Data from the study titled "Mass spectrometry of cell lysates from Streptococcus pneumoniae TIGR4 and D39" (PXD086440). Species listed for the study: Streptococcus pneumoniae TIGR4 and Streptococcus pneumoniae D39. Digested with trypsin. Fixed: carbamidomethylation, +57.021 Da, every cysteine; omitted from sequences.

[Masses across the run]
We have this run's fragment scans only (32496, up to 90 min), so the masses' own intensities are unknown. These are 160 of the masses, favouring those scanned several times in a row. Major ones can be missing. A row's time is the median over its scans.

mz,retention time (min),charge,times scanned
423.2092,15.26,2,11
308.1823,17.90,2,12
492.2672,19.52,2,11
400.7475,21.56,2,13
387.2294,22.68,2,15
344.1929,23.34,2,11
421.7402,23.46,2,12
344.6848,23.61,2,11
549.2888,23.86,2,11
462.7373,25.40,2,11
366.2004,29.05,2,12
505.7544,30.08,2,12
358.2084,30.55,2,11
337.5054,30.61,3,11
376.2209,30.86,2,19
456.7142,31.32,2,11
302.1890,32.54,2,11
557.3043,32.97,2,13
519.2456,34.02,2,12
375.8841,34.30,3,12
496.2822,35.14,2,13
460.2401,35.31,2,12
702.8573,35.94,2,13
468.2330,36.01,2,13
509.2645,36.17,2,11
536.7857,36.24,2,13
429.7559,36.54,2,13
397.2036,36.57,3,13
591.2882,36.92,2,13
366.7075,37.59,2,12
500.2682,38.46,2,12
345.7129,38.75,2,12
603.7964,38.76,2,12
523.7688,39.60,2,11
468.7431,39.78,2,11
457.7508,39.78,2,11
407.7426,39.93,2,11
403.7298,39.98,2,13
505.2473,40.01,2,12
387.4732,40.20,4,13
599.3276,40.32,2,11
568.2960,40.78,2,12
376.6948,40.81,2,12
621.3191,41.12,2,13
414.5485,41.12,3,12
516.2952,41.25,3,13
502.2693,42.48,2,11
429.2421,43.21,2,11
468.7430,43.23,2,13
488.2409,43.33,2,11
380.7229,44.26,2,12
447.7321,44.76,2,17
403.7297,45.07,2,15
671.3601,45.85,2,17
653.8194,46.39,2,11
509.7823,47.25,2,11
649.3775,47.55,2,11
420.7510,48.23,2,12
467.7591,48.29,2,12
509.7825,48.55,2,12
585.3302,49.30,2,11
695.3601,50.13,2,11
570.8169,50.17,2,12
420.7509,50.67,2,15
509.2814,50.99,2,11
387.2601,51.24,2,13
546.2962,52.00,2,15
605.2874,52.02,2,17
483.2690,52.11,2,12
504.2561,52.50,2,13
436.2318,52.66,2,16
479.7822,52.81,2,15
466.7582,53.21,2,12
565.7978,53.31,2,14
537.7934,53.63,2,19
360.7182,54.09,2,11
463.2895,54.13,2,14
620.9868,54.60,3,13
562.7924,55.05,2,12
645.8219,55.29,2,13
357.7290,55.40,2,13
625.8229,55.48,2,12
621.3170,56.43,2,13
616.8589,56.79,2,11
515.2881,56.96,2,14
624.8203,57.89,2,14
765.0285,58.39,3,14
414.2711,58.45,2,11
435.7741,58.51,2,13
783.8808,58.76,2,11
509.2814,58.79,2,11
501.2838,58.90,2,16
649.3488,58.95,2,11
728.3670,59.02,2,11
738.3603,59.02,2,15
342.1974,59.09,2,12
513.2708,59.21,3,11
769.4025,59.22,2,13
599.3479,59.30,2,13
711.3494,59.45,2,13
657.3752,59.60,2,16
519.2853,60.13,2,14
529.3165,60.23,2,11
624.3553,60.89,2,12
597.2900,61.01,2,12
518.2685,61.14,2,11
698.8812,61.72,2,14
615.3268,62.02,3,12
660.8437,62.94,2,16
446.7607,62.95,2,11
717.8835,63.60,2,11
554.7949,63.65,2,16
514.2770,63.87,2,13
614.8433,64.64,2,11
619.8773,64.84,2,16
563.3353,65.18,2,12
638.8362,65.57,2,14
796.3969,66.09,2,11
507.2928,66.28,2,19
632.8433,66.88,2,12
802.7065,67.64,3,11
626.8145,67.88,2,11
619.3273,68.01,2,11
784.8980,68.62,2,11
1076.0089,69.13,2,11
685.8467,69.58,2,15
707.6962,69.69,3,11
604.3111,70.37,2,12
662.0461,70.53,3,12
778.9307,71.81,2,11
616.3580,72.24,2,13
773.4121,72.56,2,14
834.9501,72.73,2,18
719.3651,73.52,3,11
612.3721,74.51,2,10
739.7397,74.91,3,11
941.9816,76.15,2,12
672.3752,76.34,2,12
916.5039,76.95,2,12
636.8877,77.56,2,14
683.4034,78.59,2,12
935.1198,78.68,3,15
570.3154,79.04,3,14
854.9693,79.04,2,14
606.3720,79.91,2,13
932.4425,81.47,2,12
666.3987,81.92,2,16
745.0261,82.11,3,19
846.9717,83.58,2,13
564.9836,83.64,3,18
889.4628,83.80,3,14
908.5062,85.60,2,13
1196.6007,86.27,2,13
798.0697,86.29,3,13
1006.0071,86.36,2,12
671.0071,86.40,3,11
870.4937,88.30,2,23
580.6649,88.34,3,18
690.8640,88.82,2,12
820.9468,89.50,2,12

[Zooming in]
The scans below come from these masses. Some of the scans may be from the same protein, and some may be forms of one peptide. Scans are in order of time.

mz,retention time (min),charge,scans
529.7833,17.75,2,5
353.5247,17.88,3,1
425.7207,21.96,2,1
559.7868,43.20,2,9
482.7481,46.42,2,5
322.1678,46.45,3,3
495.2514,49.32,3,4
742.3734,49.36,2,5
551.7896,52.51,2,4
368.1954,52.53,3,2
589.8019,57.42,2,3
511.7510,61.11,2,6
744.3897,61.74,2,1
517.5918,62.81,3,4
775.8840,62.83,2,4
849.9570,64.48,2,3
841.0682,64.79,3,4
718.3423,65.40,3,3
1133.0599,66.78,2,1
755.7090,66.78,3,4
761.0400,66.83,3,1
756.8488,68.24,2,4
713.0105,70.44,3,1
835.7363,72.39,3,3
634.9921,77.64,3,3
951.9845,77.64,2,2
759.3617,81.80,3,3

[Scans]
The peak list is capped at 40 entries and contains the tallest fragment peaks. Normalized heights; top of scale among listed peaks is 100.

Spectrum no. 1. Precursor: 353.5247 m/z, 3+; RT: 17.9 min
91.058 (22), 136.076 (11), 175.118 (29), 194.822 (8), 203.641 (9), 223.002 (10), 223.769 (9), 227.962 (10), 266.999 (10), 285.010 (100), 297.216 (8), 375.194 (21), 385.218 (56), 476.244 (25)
Candidate: RIDPTTAER
Estimated confidence: very high, 99%
Fragment annotation:
91.058 22 ?
136.076 11 ?
175.118 29 y1
194.822 8 ?
203.641 9 ?
223.002 10 ?
223.769 9 ?
227.962 10 ?
266.999 10 ?
285.010 100 ?
297.216 8 ?
375.194 21 y3
385.218 56 b3
476.244 25 y4

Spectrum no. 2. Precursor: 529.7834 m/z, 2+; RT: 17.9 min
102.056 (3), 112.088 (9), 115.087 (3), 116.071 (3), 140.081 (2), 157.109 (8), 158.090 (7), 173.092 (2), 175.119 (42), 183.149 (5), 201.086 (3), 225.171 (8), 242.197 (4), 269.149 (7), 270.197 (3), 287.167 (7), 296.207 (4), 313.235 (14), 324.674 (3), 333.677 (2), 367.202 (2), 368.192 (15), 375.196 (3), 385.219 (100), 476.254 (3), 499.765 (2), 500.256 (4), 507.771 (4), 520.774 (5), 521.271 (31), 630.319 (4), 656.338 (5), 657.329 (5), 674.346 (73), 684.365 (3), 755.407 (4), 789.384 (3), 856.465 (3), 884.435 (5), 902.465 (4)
Same neutral mass as scan 1, in a different charge state and at about the same time. Recurring here: scan 1's b3, y1, y3 and y4.
Candidate: RIDPTTAER
Estimated confidence: very high, 99%
Fragment annotation:
102.056 3 E immonium
112.088 9 R-NH3 immonium
115.087 3 ?
116.071 3 ?
140.081 2 ?
157.109 8 y1-H2O
158.090 7 y1-NH3
173.092 2 internal TA
175.119 42 y1
183.149 5 ?
201.086 3 internal AE
225.171 8 ?
242.197 4 a2
269.149 7 ?
270.197 3 b2
287.167 7 ?
296.207 4 ?
313.235 14 ?
324.674 3 ?
333.677 2 b6-H2O++
367.202 2 b3-H2O
368.192 15 b3-NH3
375.196 3 y3
385.219 100 b3
476.254 3 y4
499.765 2 ?
500.256 4 ?
507.771 4 ?
520.774 5 p-H2O++
521.271 31 p-NH3++
630.319 4 ?
656.338 5 y6-H2O
657.329 5 y6-NH3
674.346 73 y6
684.365 3 b6
755.407 4 b7
789.384 3 y7
856.465 3 ?
884.435 5 b8
902.465 4 y8

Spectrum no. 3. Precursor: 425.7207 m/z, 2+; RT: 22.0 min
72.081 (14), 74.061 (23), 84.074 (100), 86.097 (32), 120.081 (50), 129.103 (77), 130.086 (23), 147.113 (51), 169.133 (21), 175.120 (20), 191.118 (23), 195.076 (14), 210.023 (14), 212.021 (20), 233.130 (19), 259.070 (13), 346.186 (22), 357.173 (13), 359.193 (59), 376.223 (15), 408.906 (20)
Candidate: no reliable match

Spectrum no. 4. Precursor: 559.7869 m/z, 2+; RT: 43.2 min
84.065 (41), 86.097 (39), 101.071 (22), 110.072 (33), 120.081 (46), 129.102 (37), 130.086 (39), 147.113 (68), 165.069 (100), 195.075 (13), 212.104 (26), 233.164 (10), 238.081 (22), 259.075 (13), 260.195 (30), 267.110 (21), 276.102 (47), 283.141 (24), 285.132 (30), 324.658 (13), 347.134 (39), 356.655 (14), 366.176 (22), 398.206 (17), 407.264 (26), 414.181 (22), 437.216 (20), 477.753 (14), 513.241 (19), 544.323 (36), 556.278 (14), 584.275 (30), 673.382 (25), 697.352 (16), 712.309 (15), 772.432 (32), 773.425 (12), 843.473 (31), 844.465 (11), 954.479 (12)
Candidate: M(ox)QAVEHFIK
Estimated confidence: very high, 99%
Fragment annotation:
84.065 41 ?
86.097 39 L/I immonium
101.071 22 Q immonium
110.072 33 H immonium
120.081 46 F immonium
129.102 37 y1-H2O
130.086 39 y1-NH3
147.113 68 y1
165.069 100 ?
195.075 13 ?
212.104 26 b2-CH4SO
233.164 10 ?
238.081 22 ?
259.075 13 b2-NH3
260.195 30 y2
267.110 21 internal EH
276.102 47 b2
283.141 24 b3-CH4SO
285.132 30 internal HF
324.658 13 ?
347.134 39 b3
356.655 14 b6++
366.176 22 internal VEH
398.206 17 ?
407.264 26 y3
414.181 22 ?
437.216 20 internal AVEH
477.753 14 y8-NH3++
513.241 19 internal VEHF
544.323 36 y4
556.278 14 ?
584.275 30 ?
673.382 25 ?
697.352 16 ?
712.309 15 b6
772.432 32 y6
773.425 12 ?
843.473 31 y7
844.465 11 ?
954.479 12 ?

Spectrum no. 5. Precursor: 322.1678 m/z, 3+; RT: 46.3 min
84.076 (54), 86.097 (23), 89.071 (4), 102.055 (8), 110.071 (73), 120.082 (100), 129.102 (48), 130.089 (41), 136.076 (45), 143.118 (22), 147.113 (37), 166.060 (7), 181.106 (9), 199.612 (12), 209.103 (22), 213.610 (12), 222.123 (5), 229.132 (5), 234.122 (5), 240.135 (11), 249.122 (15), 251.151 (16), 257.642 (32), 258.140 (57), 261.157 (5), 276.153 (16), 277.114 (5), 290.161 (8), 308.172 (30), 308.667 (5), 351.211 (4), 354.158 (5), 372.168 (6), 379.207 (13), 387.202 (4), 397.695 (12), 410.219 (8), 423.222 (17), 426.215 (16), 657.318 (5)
Candidate: GLHAYFEK
Estimated confidence: very high, 99%
Fragment annotation:
84.076 54 ?
86.097 23 L/I immonium
89.071 4 ?
102.055 8 E immonium
110.071 73 H immonium
120.082 100 F immonium
129.102 48 y1-H2O
130.089 41 y1-NH3
136.076 45 Y immonium
143.118 22 a2
147.113 37 y1
166.060 7 ?
181.106 9 b4-H2O++
199.612 12 ?
209.103 22 internal HA
213.610 12 ?
222.123 5 ?
229.132 5 ?
234.122 5 ?
240.135 11 ?
249.122 15 ?
251.151 16 internal LH
257.642 32 ?
258.140 57 y2-H2O
261.157 5 ?
276.153 16 y2
277.114 5 ?
290.161 8 b3-H2O
308.172 30 b3
308.667 5 ?
351.211 4 a4
354.158 5 ?
372.168 6 internal HAY
379.207 13 b4
387.202 4 ?
397.695 12 y6++
410.219 8 ?
423.222 17 y3
426.215 16 ?
657.318 5 y5

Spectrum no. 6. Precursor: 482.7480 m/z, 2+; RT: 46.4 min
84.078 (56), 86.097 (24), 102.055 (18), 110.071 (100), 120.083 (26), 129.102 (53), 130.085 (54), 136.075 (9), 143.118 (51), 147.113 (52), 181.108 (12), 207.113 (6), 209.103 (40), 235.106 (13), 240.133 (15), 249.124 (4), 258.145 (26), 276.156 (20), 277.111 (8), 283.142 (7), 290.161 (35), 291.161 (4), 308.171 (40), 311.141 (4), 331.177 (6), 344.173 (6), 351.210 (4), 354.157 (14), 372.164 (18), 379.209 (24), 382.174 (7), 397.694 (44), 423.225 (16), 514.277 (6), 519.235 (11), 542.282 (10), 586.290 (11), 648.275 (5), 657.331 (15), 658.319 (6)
The same neutral mass as scan 5, in a different charge state and at about the same time. Recurring here: scan 5's b3, b4, y1, y2, y3, y5 and y6++.
Candidate: GLHAYFEK
Estimated confidence: very high, 99%
Fragment annotation:
84.078 56 ?
86.097 24 L/I immonium
102.055 18 E immonium
110.071 100 H immonium
120.083 26 F immonium
129.102 53 y1-H2O
130.085 54 y1-NH3
136.075 9 Y immonium
143.118 51 a2
147.113 52 y1
181.108 12 internal HA-CO
207.113 6 internal AY-CO
209.103 40 internal HA
235.106 13 internal AY
240.133 15 ?
249.124 4 ?
258.145 26 y2-H2O
276.156 20 y2
277.111 8 ?
283.142 7 internal YF-CO
290.161 35 b3-H2O
291.161 4 ?
308.171 40 b3
311.141 4 internal YF
331.177 6 ?
344.173 6 ?
351.210 4 ?
354.157 14 ?
372.164 18 internal HAY
379.209 24 b4
382.174 7 internal AYF
397.694 44 y6++
423.225 16 y3
514.277 6 a5
519.235 11 internal HAYF
542.282 10 b5
586.290 11 y4
648.275 5 ?
657.331 15 y5
658.319 6 ?

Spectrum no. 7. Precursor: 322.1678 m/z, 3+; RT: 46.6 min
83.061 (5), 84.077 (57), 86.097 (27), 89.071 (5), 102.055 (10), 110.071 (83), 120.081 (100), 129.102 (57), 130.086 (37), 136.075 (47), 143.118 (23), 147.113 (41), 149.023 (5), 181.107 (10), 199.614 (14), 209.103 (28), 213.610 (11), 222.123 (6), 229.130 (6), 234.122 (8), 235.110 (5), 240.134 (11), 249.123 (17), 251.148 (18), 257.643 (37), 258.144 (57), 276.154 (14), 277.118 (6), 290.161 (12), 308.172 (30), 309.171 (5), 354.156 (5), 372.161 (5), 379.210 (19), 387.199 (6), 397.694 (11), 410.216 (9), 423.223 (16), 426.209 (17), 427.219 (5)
The same precursor as scan 5 and at about the same time. Shared peaks include scan 5's b3, b4, y1, y2, y3 and y6++.
Candidate: GLHAYFEK
Estimated confidence: very high, 99%
Fragment annotation:
83.061 5 ?
84.077 57 ?
86.097 27 L/I immonium
89.071 5 ?
102.055 10 E immonium
110.071 83 H immonium
120.081 100 F immonium
129.102 57 y1-H2O
130.086 37 y1-NH3
136.075 47 Y immonium
143.118 23 a2
147.113 41 y1
149.023 5 ?
181.107 10 internal HA-CO
199.614 14 ?
209.103 28 internal HA
213.610 11 ?
222.123 6 ?
229.130 6 ?
234.122 8 ?
235.110 5 internal AY
240.134 11 ?
249.123 17 internal FE-CO
251.148 18 internal LH
257.643 37 ?
258.144 57 y2-H2O
276.154 14 y2
277.118 6 internal FE
290.161 12 b3-H2O
308.172 30 b3
309.171 5 ?
354.156 5 ?
372.161 5 ?
379.210 19 b4
387.199 6 ?
397.694 11 y6++
410.216 9 ?
423.223 16 y3
426.209 17 ?
427.219 5 ?

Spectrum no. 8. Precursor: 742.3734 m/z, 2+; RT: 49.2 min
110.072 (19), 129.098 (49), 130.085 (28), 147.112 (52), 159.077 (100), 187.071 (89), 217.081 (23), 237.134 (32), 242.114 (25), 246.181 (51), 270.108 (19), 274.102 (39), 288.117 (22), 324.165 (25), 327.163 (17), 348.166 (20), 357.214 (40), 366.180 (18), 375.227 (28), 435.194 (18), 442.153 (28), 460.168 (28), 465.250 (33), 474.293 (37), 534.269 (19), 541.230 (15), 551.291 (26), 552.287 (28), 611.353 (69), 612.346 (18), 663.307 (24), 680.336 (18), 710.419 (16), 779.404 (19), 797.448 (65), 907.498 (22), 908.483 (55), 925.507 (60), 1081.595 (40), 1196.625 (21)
Candidate: DATDGVQSVHVEVK
Estimated confidence: very high, 99%
Fragment annotation:
110.072 19 H immonium
129.098 49 ?
130.085 28 y1-NH3
147.112 52 y1
159.077 100 a2
187.071 89 b2
217.081 23 internal TD
237.134 32 internal VH
242.114 25 ?
246.181 51 y2
270.108 19 b3-H2O
274.102 39 internal TDG
288.117 22 b3
324.165 25 internal SVH
327.163 17 ?
348.166 20 internal HVE-H2O
357.214 40 y3-H2O
366.180 18 internal HVE
375.227 28 y3
435.194 18 ?
442.153 28 b5-H2O
460.168 28 b5
465.250 33 ?
474.293 37 y4
534.269 19 ?
541.230 15 b6-H2O
551.291 26 ?
552.287 28 ?
611.353 69 y5
612.346 18 ?
663.307 24 ?
680.336 18 ?
710.419 16 y6
779.404 19 ?
797.448 65 y7
907.498 22 y8-H2O
908.483 55 y8-NH3
925.507 60 y8
1081.595 40 y10
1196.625 21 y11

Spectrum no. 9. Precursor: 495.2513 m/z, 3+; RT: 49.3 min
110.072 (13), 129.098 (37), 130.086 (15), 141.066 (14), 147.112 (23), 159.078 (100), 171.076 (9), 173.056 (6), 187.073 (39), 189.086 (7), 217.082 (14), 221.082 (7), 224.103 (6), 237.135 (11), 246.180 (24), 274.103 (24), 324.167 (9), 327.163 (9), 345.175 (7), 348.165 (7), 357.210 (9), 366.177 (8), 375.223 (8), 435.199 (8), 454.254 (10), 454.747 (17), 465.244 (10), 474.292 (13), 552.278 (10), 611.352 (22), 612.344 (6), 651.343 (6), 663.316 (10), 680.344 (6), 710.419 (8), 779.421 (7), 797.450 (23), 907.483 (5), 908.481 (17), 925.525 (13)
Same neutral mass as scan 8, in a different charge state and at about the same time. Shared peaks include that scan's b2, y1, y2, y3, y4, y5, y6 and y7.
Candidate: DATDGVQSVHVEVK
Estimated confidence: very high, 99%
Fragment annotation:
110.072 13 H immonium
129.098 37 ?
130.086 15 y1-NH3
141.066 14 ?
147.112 23 y1
159.078 100 a2
171.076 9 ?
173.056 6 internal DG
187.073 39 b2
189.086 7 internal TD-CO
217.082 14 internal TD
221.082 7 ?
224.103 6 ?
237.135 11 internal VH
246.180 24 y2
274.103 24 internal TDG
324.167 9 internal SVH
327.163 9 ?
345.175 7 ?
348.165 7 internal HVE-H2O
357.210 9 y3-H2O
366.177 8 internal HVE
375.223 8 y3
435.199 8 ?
454.254 10 y8-H2O++
454.747 17 y8-NH3++
465.244 10 internal VHVE
474.292 13 y4
552.278 10 ?
611.352 22 y5
612.344 6 ?
651.343 6 ?
663.316 10 ?
680.344 6 ?
710.419 8 y6
779.421 7 ?
797.450 23 y7
907.483 5 ?
908.481 17 y8-NH3
925.525 13 ?

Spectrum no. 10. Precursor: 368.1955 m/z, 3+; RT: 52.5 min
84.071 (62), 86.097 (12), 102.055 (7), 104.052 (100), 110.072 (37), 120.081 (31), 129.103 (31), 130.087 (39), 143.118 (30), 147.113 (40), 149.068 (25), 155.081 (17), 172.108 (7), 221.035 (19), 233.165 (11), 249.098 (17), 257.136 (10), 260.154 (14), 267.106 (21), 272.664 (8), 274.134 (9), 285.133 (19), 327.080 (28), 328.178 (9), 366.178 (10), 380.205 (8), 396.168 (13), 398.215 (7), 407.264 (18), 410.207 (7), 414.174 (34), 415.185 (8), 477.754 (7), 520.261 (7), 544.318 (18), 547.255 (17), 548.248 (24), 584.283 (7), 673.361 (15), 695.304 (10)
Compared with scan 4, this peptide measures about 15.99 Da lighter. Recurring here: that scan's y1, y3 and y4.
Candidate: MQAVEHFIK
Estimated confidence: very high, 98%
Fragment annotation:
84.071 62 ?
86.097 12 L/I immonium
102.055 7 E immonium
104.052 100 M immonium
110.072 37 H immonium
120.081 31 F immonium
129.103 31 y1-H2O
130.087 39 y1-NH3
143.118 30 ?
147.113 40 y1
149.068 25 ?
155.081 17 ?
172.108 7 ?
221.035 19 ?
233.165 11 ?
249.098 17 internal EH-H2O
257.136 10 internal HF-CO
260.154 14 ?
267.106 21 internal EH
272.664 8 y4++
274.134 9 ?
285.133 19 internal HF
327.080 28 ?
328.178 9 y5-H2O++
366.178 10 internal VEH
380.205 8 ?
396.168 13 internal EHF-H2O
398.215 7 internal HFI
407.264 18 y3
410.207 7 ?
414.174 34 internal EHF
415.185 8 ?
477.754 7 y8-NH3++
520.261 7 ?
544.318 18 y4
547.255 17 ?
548.248 24 ?
584.283 7 ?
673.361 15 y5
695.304 10 ?

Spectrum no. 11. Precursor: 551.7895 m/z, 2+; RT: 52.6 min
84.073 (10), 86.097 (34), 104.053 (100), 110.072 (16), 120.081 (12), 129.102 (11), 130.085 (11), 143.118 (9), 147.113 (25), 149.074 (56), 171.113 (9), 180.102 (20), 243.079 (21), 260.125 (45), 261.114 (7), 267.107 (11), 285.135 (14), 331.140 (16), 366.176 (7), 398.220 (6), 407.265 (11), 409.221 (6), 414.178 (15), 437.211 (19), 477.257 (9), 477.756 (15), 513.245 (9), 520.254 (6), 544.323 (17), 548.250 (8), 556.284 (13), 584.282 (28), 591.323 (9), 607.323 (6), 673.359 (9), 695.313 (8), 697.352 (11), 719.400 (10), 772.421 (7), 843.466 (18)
Same neutral mass as scan 10, in a different charge state and at about the same time. Recurring here: scan 10's y1, y3, y4 and y5.
Candidate: MQAVEHFIK
Estimated confidence: very high, 99%
Fragment annotation:
84.073 10 ?
86.097 34 L/I immonium
104.053 100 M immonium
110.072 16 H immonium
120.081 12 F immonium
129.102 11 y1-H2O
130.085 11 y1-NH3
143.118 9 internal AV-CO
147.113 25 y1
149.074 56 ?
171.113 9 internal AV
180.102 20 ?
243.079 21 b2-NH3
260.125 45 ?
261.114 7 ?
267.107 11 internal EH
285.135 14 internal HF
331.140 16 b3
366.176 7 internal VEH
398.220 6 ?
407.265 11 y3
409.221 6 ?
414.178 15 internal EHF
437.211 19 internal AVEH
477.257 9 y8-H2O++
477.756 15 y8-NH3++
513.245 9 internal VEHF
520.254 6 ?
544.323 17 y4
548.250 8 ?
556.284 13 ?
584.282 28 ?
591.323 9 ?
607.323 6 ?
673.359 9 y5
695.313 8 ?
697.352 11 ?
719.400 10 ?
772.421 7 y6
843.466 18 y7

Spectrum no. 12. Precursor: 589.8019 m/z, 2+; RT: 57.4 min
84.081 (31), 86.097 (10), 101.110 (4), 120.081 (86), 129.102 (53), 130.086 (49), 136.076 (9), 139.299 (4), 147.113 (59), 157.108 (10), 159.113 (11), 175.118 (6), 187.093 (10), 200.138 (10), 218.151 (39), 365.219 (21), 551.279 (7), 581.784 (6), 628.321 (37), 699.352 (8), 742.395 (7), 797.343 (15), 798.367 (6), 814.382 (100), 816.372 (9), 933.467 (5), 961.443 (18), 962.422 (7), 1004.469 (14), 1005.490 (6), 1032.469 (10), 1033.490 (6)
Candidate: RWLGDADFAK
Estimated confidence: very high, 99%
Fragment annotation:
84.081 31 K-NH3 immonium
86.097 10 L/I immonium
101.110 4 ?
120.081 86 F immonium
129.102 53 y1-H2O
130.086 49 y1-NH3
136.076 9 ?
139.299 4 ?
147.113 59 y1
157.108 10 ?
159.113 11 ?
175.118 6 ?
187.093 10 ?
200.138 10 y2-H2O
218.151 39 y2
365.219 21 y3
551.279 7 y5
581.784 6 ?
628.321 37 b5
699.352 8 b6
742.395 7 ?
797.343 15 b7-NH3
798.367 6 ?
814.382 100 b7
816.372 9 ?
933.467 5 ?
961.443 18 b8
962.422 7 ?
1004.469 14 y9-H2O
1005.490 6 ?
1032.469 10 ?
1033.490 6 ?

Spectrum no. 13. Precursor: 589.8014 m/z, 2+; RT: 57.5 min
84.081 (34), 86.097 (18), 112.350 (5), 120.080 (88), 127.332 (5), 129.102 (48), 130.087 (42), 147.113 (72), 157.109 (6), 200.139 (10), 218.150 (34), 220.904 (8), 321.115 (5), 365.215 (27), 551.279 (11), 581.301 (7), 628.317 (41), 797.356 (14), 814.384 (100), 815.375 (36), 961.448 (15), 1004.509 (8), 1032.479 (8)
Same precursor as scan 12 and at about the same time. Recurring here: that scan's b5, b7, b8, y1, y2, y3 and y5.
Candidate: RWLGDADFAK
Estimated confidence: high, 90%
Fragment annotation:
84.081 34 K-NH3 immonium
86.097 18 L/I immonium
112.350 5 ?
120.080 88 F immonium
127.332 5 ?
129.102 48 y1-H2O
130.087 42 y1-NH3
147.113 72 y1
157.109 6 ?
200.139 10 y2-H2O
218.150 34 y2
220.904 8 ?
321.115 5 ?
365.215 27 y3
551.279 11 y5
581.301 7 ?
628.317 41 b5
797.356 14 b7-NH3
814.384 100 b7
815.375 36 ?
961.448 15 b8
1004.509 8 ?
1032.479 8 b9

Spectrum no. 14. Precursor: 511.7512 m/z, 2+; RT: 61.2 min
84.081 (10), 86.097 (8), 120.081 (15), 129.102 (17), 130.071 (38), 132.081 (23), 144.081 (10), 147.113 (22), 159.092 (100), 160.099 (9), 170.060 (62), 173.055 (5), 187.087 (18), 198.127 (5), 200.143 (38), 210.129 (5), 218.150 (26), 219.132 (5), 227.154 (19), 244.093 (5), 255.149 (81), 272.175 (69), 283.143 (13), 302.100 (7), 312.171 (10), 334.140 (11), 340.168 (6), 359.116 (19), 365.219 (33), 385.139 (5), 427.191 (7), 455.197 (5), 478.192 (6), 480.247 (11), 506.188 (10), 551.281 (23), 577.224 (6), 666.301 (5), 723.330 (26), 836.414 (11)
Against scan 13, the neutral mass is about 156.10 Da lighter. Recurring here: that scan's y1, y2, y3 and y5.
Candidate: WLGDADFAK
Estimated confidence: very high, 99%
Fragment annotation:
84.081 10 K-NH3 immonium
86.097 8 L/I immonium
120.081 15 F immonium
129.102 17 y1-H2O
130.071 38 ?
132.081 23 ?
144.081 10 ?
147.113 22 y1
159.092 100 W immonium
160.099 9 ?
170.060 62 ?
173.055 5 internal GD
187.087 18 ?
198.127 5 ?
200.143 38 ?
210.129 5 ?
218.150 26 y2
219.132 5 ?
227.154 19 ?
244.093 5 internal GDA
255.149 81 ?
272.175 69 a2
283.143 13 ?
302.100 7 internal DAD
312.171 10 ?
334.140 11 internal ADF
340.168 6 ?
359.116 19 ?
365.219 33 y3
385.139 5 ?
427.191 7 ?
455.197 5 ?
478.192 6 ?
480.247 11 y4
506.188 10 ?
551.281 23 y5
577.224 6 ?
666.301 5 ?
723.330 26 y7
836.414 11 y8

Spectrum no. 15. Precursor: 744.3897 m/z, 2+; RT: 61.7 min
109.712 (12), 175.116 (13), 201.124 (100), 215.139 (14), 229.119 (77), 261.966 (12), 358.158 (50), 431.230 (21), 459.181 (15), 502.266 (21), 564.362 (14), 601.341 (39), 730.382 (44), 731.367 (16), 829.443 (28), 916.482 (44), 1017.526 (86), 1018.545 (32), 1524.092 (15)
Candidate: DLEITSVEVAGQAR
Estimated confidence: very high, 99%
Fragment annotation:
109.712 12 ?
175.116 13 y1
201.124 100 a2
215.139 14 internal IT
229.119 77 b2
261.966 12 ?
358.158 50 b3
431.230 21 y4
459.181 15 ?
502.266 21 y5
564.362 14 ?
601.341 39 y6
730.382 44 y7
731.367 16 ?
829.443 28 y8
916.482 44 y9
1017.526 86 y10
1018.545 32 ?
1524.092 15 ?

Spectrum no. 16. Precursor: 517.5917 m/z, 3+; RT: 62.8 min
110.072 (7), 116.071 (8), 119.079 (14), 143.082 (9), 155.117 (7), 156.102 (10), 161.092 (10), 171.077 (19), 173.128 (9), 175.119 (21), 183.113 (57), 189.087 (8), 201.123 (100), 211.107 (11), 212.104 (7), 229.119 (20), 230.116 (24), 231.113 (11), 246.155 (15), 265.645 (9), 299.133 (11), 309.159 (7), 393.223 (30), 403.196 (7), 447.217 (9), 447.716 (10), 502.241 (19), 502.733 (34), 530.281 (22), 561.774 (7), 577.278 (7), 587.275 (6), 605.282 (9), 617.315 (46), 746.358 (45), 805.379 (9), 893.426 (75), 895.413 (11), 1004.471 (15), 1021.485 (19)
Candidate: EVLSTQFESHFAR
Estimated confidence: very high, 99%
Fragment annotation:
110.072 7 H immonium
116.071 8 ?
119.079 14 ?
143.082 9 ?
155.117 7 ?
156.102 10 ?
161.092 10 internal ST-CO
171.077 19 internal ST-H2O
173.128 9 ?
175.119 21 y1
183.113 57 ?
189.087 8 internal ST
201.123 100 a2
211.107 11 b2-H2O
212.104 7 internal TQ-H2O
229.119 20 b2
230.116 24 internal TQ
231.113 11 ?
246.155 15 y2
265.645 9 y4++
299.133 11 ?
309.159 7 y5++
393.223 30 y3
403.196 7 ?
447.217 9 y7++
447.716 10 ?
502.241 19 y8-H2O++
502.733 34 y8-NH3++
530.281 22 b5
561.774 7 y9++
577.278 7 ?
587.275 6 ?
605.282 9 y10++
617.315 46 y5
746.358 45 y6
805.379 9 ?
893.426 75 y7
895.413 11 ?
1004.471 15 b9-NH3
1021.485 19 b9

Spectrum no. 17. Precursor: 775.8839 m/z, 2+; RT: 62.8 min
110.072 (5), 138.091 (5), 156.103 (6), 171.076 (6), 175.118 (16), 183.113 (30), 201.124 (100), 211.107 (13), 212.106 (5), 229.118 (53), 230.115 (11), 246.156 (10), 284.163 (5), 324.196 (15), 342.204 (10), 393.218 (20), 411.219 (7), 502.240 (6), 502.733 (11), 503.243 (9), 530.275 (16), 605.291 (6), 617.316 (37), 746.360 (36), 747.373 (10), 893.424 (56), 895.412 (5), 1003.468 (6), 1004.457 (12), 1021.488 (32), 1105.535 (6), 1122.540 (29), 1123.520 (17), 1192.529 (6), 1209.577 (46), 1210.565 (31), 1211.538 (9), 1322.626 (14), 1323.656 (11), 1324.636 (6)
The same neutral mass as scan 16, at another charge and at about the same time. The peaks in common include that scan's b9, y1, y2, y3, y5, y6, y7 and y10++.
Candidate: EVLSTQFESHFAR
Estimated confidence: very high, 99%
Fragment annotation:
110.072 5 H immonium
138.091 5 ?
156.103 6 ?
171.076 6 ?
175.118 16 y1
183.113 30 ?
201.124 100 a2
211.107 13 b2-H2O
212.106 5 ?
229.118 53 b2
230.115 11 internal TQ
246.156 10 y2
284.163 5 ?
324.196 15 b3-H2O
342.204 10 b3
393.218 20 y3
411.219 7 b4-H2O
502.240 6 y8-H2O++
502.733 11 y8-NH3++
503.243 9 ?
530.275 16 b5
605.291 6 y10++
617.316 37 y5
746.360 36 y6
747.373 10 ?
893.424 56 y7
895.412 5 ?
1003.468 6 b9-H2O
1004.457 12 b9-NH3
1021.488 32 b9
1105.535 6 ?
1122.540 29 y9
1123.520 17 ?
1192.529 6 y10-NH3
1209.577 46 y10
1210.565 31 ?
1211.538 9 ?
1322.626 14 y11
1323.656 11 ?
1324.636 6 ?

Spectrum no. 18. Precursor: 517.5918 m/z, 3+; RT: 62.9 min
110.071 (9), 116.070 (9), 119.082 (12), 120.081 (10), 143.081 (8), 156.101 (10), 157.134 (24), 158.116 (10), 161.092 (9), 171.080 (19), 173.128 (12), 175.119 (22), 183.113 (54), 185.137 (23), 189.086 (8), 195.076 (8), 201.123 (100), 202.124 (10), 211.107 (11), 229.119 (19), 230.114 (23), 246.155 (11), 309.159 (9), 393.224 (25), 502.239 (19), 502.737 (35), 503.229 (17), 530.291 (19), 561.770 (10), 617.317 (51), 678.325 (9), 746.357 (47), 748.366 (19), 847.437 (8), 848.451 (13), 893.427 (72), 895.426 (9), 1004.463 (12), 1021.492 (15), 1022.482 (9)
Same precursor as scan 16 and at about the same time. Recurring here: that scan's y1, y2, y3, y5, y5++, y6, y7 and y9++.
Candidate: EVLSTQFESHFAR
Estimated confidence: very high, 99%
Fragment annotation:
110.071 9 H immonium
116.070 9 ?
119.082 12 ?
120.081 10 F immonium
143.081 8 ?
156.101 10 ?
157.134 24 ?
158.116 10 ?
161.092 9 internal ST-CO
171.080 19 ?
173.128 12 ?
175.119 22 y1
183.113 54 ?
185.137 23 ?
189.086 8 internal ST
195.076 8 ?
201.123 100 a2
202.124 10 a2 isotope
211.107 11 b2-H2O
229.119 19 b2
230.114 23 internal TQ
246.155 11 y2
309.159 9 y5++
393.224 25 y3
502.239 19 y8-H2O++
502.737 35 y8-NH3++
503.229 17 ?
530.291 19 ?
561.770 10 y9++
617.317 51 y5
678.325 9 ?
746.357 47 y6
748.366 19 ?
847.437 8 ?
848.451 13 ?
893.427 72 y7
895.426 9 ?
1004.463 12 b9-NH3
1021.492 15 b9
1022.482 9 ?

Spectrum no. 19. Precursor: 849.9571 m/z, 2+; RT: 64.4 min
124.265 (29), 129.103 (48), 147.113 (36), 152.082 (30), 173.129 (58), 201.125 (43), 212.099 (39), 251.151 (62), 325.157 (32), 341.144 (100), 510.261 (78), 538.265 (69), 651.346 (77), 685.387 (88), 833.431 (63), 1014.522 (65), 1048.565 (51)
Candidate: SLEAHLTVYPNEVVK
Estimated confidence: high, 90%
Fragment annotation:
124.265 29 ?
129.103 48 y1-H2O
147.113 36 y1
152.082 30 ?
173.129 58 a2
201.125 43 b2
212.099 39 ?
251.151 62 internal HL
325.157 32 ?
341.144 100 internal PNE
510.261 78 ?
538.265 69 b5
651.346 77 b6
685.387 88 y6
833.431 63 ?
1014.522 65 b9
1048.565 51 y9

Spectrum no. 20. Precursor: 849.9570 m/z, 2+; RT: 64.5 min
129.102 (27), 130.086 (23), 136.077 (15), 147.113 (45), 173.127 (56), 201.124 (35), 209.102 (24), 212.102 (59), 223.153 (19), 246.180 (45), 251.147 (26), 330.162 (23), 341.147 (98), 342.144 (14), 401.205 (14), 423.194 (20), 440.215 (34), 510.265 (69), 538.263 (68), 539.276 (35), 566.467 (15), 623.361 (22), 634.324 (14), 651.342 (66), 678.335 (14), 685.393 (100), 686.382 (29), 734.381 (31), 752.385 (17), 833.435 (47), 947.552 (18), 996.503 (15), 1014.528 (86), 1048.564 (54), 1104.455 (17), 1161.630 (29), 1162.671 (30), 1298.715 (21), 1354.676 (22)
Same precursor as scan 19 and at about the same time. Recurring here: scan 19's b2, b5, b6, b9, y1, y6 and y9.
Candidate: SLEAHLTVYPNEVVK
Estimated confidence: very high, 99%
Fragment annotation:
129.102 27 y1-H2O
130.086 23 y1-NH3
136.077 15 Y immonium
147.113 45 y1
173.127 56 a2
201.124 35 b2
209.102 24 internal AH
212.102 59 internal PN
223.153 19 ?
246.180 45 y2
251.147 26 ?
330.162 23 b3
341.147 98 internal PNE
342.144 14 ?
401.205 14 b4
423.194 20 ?
440.215 34 internal PNEV
510.265 69 a5
538.263 68 b5
539.276 35 ?
566.467 15 ?
623.361 22 ?
634.324 14 ?
651.342 66 b6
678.335 14 ?
685.393 100 y6
686.382 29 ?
734.381 31 b7-H2O
752.385 17 b7
833.435 47 b8-H2O
947.552 18 ?
996.503 15 b9-H2O
1014.528 86 b9
1048.564 54 y9
1104.455 17 ?
1161.630 29 y10
1162.671 30 ?
1298.715 21 y11
1354.676 22 b12

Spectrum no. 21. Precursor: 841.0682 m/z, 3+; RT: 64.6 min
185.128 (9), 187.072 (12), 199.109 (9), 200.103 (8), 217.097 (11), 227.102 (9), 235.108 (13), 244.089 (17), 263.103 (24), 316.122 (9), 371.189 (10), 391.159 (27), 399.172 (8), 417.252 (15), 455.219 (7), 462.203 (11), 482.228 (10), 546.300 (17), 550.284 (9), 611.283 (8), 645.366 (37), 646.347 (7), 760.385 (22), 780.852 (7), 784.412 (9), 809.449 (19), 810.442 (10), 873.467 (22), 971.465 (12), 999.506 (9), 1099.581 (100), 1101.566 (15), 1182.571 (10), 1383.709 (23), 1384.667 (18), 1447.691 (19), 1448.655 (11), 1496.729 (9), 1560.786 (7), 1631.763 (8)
Candidate: FDQAEGELALSNM(ox)PEIDVENRK
Estimated confidence: high, 95%
Other contenders: FDQAEGELSLSNMPEIDVENRK, very low, 5%
The fragments do not clearly separate these candidates.
Fragment annotation for the leading candidate:
185.128 9 internal LA
187.072 12 internal EG
199.109 9 internal PE-CO
200.103 8 internal QA
217.097 11 ?
227.102 9 internal PE
235.108 13 a2
244.089 17 ?
263.103 24 b2
316.122 9 ?
371.189 10 internal GELA
391.159 27 b3
399.172 8 ?
417.252 15 y3
455.219 7 ?
462.203 11 b4
482.228 10 ?
546.300 17 y4
550.284 9 y9++
611.283 8 ?
645.366 37 y5
646.347 7 ?
760.385 22 y6
780.852 7 ?
784.412 9 ?
809.449 19 ?
810.442 10 ?
873.467 22 y7
971.465 12 ?
999.506 9 ?
1099.581 100 y9
1101.566 15 ?
1182.571 10 ?
1383.709 23 ?
1384.667 18 ?
1447.691 19 y12
1448.655 11 ?
1496.729 9 ?
1560.786 7 y13
1631.763 8 ?

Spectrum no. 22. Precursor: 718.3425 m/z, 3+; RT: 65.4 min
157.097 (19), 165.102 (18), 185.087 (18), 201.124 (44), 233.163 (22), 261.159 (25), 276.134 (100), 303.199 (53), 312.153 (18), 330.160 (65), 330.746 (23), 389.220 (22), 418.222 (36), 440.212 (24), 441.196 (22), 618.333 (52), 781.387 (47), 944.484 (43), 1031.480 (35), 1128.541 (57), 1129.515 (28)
Candidate: ITDNM(ox)TGIYPSYYTVDGVK
Estimated confidence: high, 90%
Fragment annotation:
157.097 19 ?
165.102 18 ?
185.087 18 ?
201.124 44 ?
233.163 22 ?
261.159 25 ?
276.134 100 ?
303.199 53 y3
312.153 18 b3-H2O
330.160 65 b3
330.746 23 ?
389.220 22 ?
418.222 36 y4
440.212 24 ?
441.196 22 ?
618.333 52 y6
781.387 47 y7
944.484 43 ?
1031.480 35 y9
1128.541 57 y10
1129.515 28 ?

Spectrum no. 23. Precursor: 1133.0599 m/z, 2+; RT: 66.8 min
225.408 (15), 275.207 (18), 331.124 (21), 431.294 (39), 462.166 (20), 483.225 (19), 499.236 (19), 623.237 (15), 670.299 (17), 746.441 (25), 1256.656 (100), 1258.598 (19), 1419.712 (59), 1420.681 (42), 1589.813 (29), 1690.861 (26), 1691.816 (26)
Candidate: ITDNMTGIYPSYYTVDGVKK
Estimated confidence: high, 90%
Fragment annotation:
225.408 15 ?
275.207 18 y2
331.124 21 internal TDN
431.294 39 y4
462.166 20 internal TDNM
483.225 19 ?
499.236 19 ?
623.237 15 ?
670.299 17 ?
746.441 25 y7
1256.656 100 y11
1258.598 19 ?
1419.712 59 y12
1420.681 42 ?
1589.813 29 y14
1690.861 26 y15
1691.816 26 ?

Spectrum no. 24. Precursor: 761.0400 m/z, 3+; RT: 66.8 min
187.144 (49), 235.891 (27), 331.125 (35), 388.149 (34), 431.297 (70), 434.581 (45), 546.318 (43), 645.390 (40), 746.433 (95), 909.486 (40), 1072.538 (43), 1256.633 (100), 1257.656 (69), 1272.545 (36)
Relative to scan 23, this peptide measures about 15.99 Da heavier. Recurring here: scan 23's y4, y7 and y11.
Candidate: ITDNM(ox)TGIYPSYYTVDGVKK
Estimated confidence: high, 90%
Fragment annotation:
187.144 49 a2
235.891 27 ?
331.125 35 ?
388.149 34 ?
431.297 70 y4
434.581 45 ?
546.318 43 y5
645.390 40 y6
746.433 95 y7
909.486 40 y8
1072.538 43 y9
1256.633 100 y11
1257.656 69 ?
1272.545 36 ?

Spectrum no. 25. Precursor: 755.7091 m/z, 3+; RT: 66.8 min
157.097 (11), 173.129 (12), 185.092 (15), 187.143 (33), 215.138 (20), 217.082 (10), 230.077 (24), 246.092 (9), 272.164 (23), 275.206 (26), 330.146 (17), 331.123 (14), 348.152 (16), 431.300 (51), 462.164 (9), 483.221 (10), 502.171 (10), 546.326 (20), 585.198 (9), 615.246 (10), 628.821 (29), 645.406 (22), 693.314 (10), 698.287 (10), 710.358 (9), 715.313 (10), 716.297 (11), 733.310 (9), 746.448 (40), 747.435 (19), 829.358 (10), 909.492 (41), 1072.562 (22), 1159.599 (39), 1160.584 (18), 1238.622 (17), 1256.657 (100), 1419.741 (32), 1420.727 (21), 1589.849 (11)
The same neutral mass as scan 23, in a different charge state and at about the same time. Shared peaks include that scan's y2, y4, y7, y11 and y12.
Candidate: ITDNMTGIYPSYYTVDGVKK
Estimated confidence: very high, 99%
Fragment annotation:
157.097 11 internal GV
173.129 12 ?
185.092 15 internal PS
187.143 33 a2
215.138 20 b2
217.082 10 internal TD
230.077 24 internal DN
246.092 9 internal NM
272.164 23 ?
275.206 26 y2
330.146 17 internal YPS-H2O
331.123 14 internal TDN
348.152 16 internal YPS
431.300 51 y4
462.164 9 internal TDNM
483.221 10 ?
502.171 10 ?
546.326 20 y5
585.198 9 ?
615.246 10 ?
628.821 29 y11++
645.406 22 y6
693.314 10 ?
698.287 10 ?
710.358 9 y12++
715.313 10 b7-H2O
716.297 11 b7-NH3
733.310 9 b7
746.448 40 y7
747.435 19 ?
829.358 10 ?
909.492 41 y8
1072.562 22 y9
1159.599 39 y10
1160.584 18 ?
1238.622 17 y11-H2O
1256.657 100 y11
1419.741 32 y12
1420.727 21 ?
1589.849 11 y14

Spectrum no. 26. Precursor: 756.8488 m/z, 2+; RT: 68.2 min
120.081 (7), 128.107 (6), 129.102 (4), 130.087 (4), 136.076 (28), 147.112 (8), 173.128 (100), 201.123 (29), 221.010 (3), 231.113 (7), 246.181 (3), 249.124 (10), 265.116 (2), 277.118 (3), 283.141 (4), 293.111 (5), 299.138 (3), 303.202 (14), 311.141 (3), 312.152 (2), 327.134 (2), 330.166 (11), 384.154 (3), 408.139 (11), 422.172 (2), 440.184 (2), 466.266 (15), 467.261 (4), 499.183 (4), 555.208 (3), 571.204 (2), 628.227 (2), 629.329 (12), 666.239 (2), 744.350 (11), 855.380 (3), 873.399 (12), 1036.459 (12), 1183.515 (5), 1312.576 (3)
Candidate: SIEFYEDYYGVK
Estimated confidence: very high, 99%
Fragment annotation:
120.081 7 F immonium
128.107 6 ?
129.102 4 y1-H2O
130.087 4 y1-NH3
136.076 28 Y immonium
147.112 8 y1
173.128 100 a2
201.123 29 b2
221.010 3 ?
231.113 7 ?
246.181 3 y2
249.124 10 internal EF-CO
265.116 2 internal YE-CO
277.118 3 internal EF
283.141 4 ?
293.111 5 internal YE
299.138 3 internal YY-CO
303.202 14 y3
311.141 3 internal FY
312.152 2 b3-H2O
327.134 2 internal YY
330.166 11 b3
384.154 3 internal YYG
408.139 11 internal YED
422.172 2 internal EFY-H2O
440.184 2 internal EFY
466.266 15 y4
467.261 4 ?
499.183 4 internal DYYG
555.208 3 internal FYED
571.204 2 internal YEDY
628.227 2 ?
629.329 12 y5
666.239 2 ?
744.350 11 y6
855.380 3 y7-H2O
873.399 12 y7
1036.459 12 y8
1183.515 5 ?
1312.576 3 y10

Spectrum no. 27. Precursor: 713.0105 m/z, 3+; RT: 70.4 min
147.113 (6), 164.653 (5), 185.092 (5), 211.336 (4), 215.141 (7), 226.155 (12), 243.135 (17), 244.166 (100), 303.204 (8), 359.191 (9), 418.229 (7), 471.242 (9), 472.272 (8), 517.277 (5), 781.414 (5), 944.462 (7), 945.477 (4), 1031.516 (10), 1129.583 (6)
Relative to scan 25, the neutral mass is about 128.10 Da lighter. Shared peaks include scan 25's b2. Shifted by that mass: that scan's y2 to 147.11 (y1 here), y4 to 303.20 (y3 here), y5 to 418.23 (y4 here), y8 to 781.41 (y7 here), y9 to 944.46 (y8 here).
Candidate: ITDNMTGIYPSYYTVDGVK
Estimated confidence: high, 90%
Fragment annotation:
147.113 6 y1
164.653 5 ?
185.092 5 ?
211.336 4 ?
215.141 7 b2
226.155 12 ?
243.135 17 ?
244.166 100 ?
303.204 8 y3
359.191 9 ?
418.229 7 y4
471.242 9 ?
472.272 8 ?
517.277 5 ?
781.414 5 y7
944.462 7 y8
945.477 4 ?
1031.516 10 y9
1129.583 6 ?

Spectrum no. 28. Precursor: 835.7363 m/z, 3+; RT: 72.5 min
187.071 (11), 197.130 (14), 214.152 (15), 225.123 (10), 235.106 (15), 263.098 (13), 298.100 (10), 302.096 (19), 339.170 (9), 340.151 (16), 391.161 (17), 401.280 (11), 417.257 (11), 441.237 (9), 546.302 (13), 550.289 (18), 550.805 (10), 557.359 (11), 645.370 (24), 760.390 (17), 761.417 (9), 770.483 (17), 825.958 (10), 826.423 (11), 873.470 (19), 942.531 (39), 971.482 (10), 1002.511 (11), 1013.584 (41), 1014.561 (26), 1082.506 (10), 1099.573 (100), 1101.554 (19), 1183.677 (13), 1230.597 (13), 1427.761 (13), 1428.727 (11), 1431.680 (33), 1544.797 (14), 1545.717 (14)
Against scan 21, the neutral mass is about 16.00 Da lighter. The peaks in common include that scan's b3, y3, y4, y5, y6, y7, y9 and y9++. Moved by the same mass: scan 21's y12 to 1431.68, y13 to 1544.80.
Candidate: FDQAEGELALSNMPEIDVENRK
Estimated confidence: very high, 99%
Fragment annotation:
187.071 11 internal EG
197.130 14 ?
214.152 15 ?
225.123 10 ?
235.106 15 a2
263.098 13 b2
298.100 10 ?
302.096 19 ?
339.170 9 ?
340.151 16 ?
391.161 17 b3
401.280 11 ?
417.257 11 y3
441.237 9 ?
546.302 13 y4
550.289 18 y9++
550.805 10 ?
557.359 11 ?
645.370 24 y5
760.390 17 y6
761.417 9 ?
770.483 17 ?
825.958 10 ?
826.423 11 ?
873.470 19 y7
942.531 39 ?
971.482 10 ?
1002.511 11 y8
1013.584 41 ?
1014.561 26 ?
1082.506 10 ?
1099.573 100 y9
1101.554 19 ?
1183.677 13 ?
1230.597 13 y10
1427.761 13 ?
1428.727 11 ?
1431.680 33 y12
1544.797 14 y13
1545.717 14 ?

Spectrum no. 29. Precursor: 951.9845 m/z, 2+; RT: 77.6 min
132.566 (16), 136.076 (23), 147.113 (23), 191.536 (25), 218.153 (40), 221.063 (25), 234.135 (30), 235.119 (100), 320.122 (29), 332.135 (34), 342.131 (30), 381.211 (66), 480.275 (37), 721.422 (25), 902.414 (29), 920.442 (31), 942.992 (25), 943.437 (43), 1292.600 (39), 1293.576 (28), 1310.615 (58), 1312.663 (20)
Candidate: HPDEINTLFDGAIVYAK
Estimated confidence: very high, 99%
Fragment annotation:
132.566 16 ?
136.076 23 Y immonium
147.113 23 y1
191.536 25 ?
218.153 40 y2
221.063 25 ?
234.135 30 ?
235.119 100 b2
320.122 29 internal FDG
332.135 34 b3-H2O
342.131 30 internal PDE
381.211 66 y3
480.275 37 y4
721.422 25 y7
902.414 29 ?
920.442 31 b8
942.992 25 p-H2O++
943.437 43 ?
1292.600 39 b12-H2O
1293.576 28 b12-NH3
1310.615 58 b12
1312.663 20 ?

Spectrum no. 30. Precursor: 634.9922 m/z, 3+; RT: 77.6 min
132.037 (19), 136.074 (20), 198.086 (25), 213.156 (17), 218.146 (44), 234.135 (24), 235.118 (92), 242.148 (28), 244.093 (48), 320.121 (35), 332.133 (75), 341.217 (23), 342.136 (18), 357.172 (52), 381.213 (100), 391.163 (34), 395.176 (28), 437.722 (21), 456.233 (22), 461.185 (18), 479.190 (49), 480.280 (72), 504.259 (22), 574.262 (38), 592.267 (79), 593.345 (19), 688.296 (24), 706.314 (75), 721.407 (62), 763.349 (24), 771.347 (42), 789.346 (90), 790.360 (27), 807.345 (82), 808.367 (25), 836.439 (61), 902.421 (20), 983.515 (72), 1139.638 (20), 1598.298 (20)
Same neutral mass as scan 29, in a different charge state and at about the same time. Shared peaks include that scan's b2, y2, y3 and y4.
Candidate: HPDEINTLFDGAIVYAK
Estimated confidence: very high, 99%
Fragment annotation:
132.037 19 ?
136.074 20 Y immonium
198.086 25 ?
213.156 17 ?
218.146 44 y2
234.135 24 ?
235.118 92 b2
242.148 28 internal GAI
244.093 48 internal DGA
320.121 35 internal FDG
332.133 75 b3-H2O
341.217 23 internal GAIV
342.136 18 ?
357.172 52 ?
381.213 100 y3
391.163 34 ?
395.176 28 b7-H2O++
437.722 21 ?
456.233 22 ?
461.185 18 ?
479.190 49 b4
480.280 72 y4
504.259 22 ?
574.262 38 b5-H2O
592.267 79 b5
593.345 19 ?
688.296 24 b6-H2O
706.314 75 b6
721.407 62 ?
763.349 24 ?
771.347 42 ?
789.346 90 b7-H2O
790.360 27 ?
807.345 82 ?
808.367 25 ?
836.439 61 y8
902.421 20 b8-H2O
983.515 72 y9
1139.638 20 ?
1598.298 20 ?

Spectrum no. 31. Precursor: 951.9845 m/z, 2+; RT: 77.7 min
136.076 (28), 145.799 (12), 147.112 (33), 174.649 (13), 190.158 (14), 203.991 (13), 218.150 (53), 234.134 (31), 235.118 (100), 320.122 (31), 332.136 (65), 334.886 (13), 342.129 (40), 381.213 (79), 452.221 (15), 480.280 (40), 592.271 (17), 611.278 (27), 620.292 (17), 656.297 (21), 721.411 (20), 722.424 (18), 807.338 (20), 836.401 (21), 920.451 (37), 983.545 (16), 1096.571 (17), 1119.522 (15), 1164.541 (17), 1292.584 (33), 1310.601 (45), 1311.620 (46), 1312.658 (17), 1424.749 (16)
The same precursor as scan 29 and at about the same time. Recurring here: that scan's b2, b8, b12, y1, y2, y3 and y4.
Candidate: HPDEINTLFDGAIVYAK
Estimated confidence: very high, 99%
Fragment annotation:
136.076 28 Y immonium
145.799 12 ?
147.112 33 y1
174.649 13 ?
190.158 14 ?
203.991 13 ?
218.150 53 y2
234.134 31 ?
235.118 100 b2
320.122 31 internal FDG
332.136 65 b3-H2O
334.886 13 ?
342.129 40 internal PDE
381.213 79 y3
452.221 15 ?
480.280 40 y4
592.271 17 b5
611.278 27 b11-H2O++
620.292 17 b11++
656.297 21 ?
721.411 20 ?
722.424 18 ?
807.338 20 ?
836.401 21 ?
920.451 37 b8
983.545 16 ?
1096.571 17 ?
1119.522 15 ?
1164.541 17 b10-H2O
1292.584 33 b12-H2O
1310.601 45 b12
1311.620 46 ?
1312.658 17 ?
1424.749 16 ?

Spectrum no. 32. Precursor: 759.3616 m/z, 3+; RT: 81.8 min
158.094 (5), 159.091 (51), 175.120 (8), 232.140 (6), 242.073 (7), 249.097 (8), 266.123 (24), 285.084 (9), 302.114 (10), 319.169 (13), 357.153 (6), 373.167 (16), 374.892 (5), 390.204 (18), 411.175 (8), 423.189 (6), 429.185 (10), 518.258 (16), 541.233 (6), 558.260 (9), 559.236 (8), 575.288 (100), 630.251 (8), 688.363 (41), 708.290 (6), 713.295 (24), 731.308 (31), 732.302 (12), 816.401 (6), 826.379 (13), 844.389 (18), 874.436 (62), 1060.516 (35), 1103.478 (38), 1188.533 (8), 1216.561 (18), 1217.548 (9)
Candidate: HQYSNTIGSDLWDALGQASGR
Estimated confidence: very high, 99%
Fragment annotation:
158.094 5 y1-NH3
159.091 51 W immonium
175.120 8 y1
232.140 6 y2
242.073 7 ?
249.097 8 b2-NH3
266.123 24 b2
285.084 9 ?
302.114 10 internal WD
319.169 13 y3
357.153 6 b6-H2O++
373.167 16 internal IGSD
374.892 5 ?
390.204 18 y4
411.175 8 b3-H2O
423.189 6 ?
429.185 10 b3
518.258 16 y5
541.233 6 ?
558.260 9 y6-NH3
559.236 8 ?
575.288 100 y6
630.251 8 b5
688.363 41 y7
708.290 6 ?
713.295 24 b6-H2O
731.308 31 b6
732.302 12 ?
816.401 6 a7
826.379 13 b7-H2O
844.389 18 b7
874.436 62 y9
1060.516 35 y10
1103.478 38 b10
1188.533 8 ?
1216.561 18 b11
1217.548 9 ?

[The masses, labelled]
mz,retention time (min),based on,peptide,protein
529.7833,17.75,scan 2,RIDPTTAER,ileS
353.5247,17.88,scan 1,RIDPTTAER,ileS
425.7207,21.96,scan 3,not assigned,-
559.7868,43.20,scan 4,M(ox)QAVEHFIK,pepN
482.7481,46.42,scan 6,GLHAYFEK,pepN
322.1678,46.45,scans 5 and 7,GLHAYFEK,pepN
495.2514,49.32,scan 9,DATDGVQSVHVEVK,pepN
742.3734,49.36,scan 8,DATDGVQSVHVEVK,pepN
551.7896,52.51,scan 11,MQAVEHFIK,pepN
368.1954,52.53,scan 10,MQAVEHFIK,pepN
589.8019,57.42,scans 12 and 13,RWLGDADFAK,pepN
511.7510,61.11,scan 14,WLGDADFAK,pepN
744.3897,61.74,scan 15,DLEITSVEVAGQAR,pepN
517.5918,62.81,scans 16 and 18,EVLSTQFESHFAR,pepN
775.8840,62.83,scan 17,EVLSTQFESHFAR,pepN
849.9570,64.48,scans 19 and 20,SLEAHLTVYPNEVVK,ileS
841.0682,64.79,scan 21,FDQAEGELALSNM(ox)PEIDVENRK,pepN
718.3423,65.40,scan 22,ITDNM(ox)TGIYPSYYTVDGVK,pepN
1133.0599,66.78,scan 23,ITDNMTGIYPSYYTVDGVKK,pepN
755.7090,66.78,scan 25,ITDNMTGIYPSYYTVDGVKK,pepN
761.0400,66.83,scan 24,ITDNM(ox)TGIYPSYYTVDGVKK,pepN
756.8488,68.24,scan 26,SIEFYEDYYGVK,pepN
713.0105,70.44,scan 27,ITDNMTGIYPSYYTVDGVK,pepN
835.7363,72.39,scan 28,FDQAEGELALSNMPEIDVENRK,pepN
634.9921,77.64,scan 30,HPDEINTLFDGAIVYAK,pepN
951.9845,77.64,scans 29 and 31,HPDEINTLFDGAIVYAK,pepN
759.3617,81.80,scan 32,HQYSNTIGSDLWDALGQASGR,pepN

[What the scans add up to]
- Scans 1, 2, 19 and 20: 2 peptides of Isoleucine--tRNA ligase (ileS, Q04JB0). These scans cover residues 826-840 and 893-901 of its 930 residues.
- Scans 4, 5, 6, 7, 8, 9, 10, 11, 12, 13, 14, 15, 16, 17, 18, 21, 22, 23, 24, 25, 26, 27, 28, 29, 30, 31 and 32: 13 peptides of Aminopeptidase (pepN, A0A0H2ZN13). These scans cover residues 1-9, 50-63, 94-126, 147-168, 229-240, 351-381 and 391-429 of its 848 residues.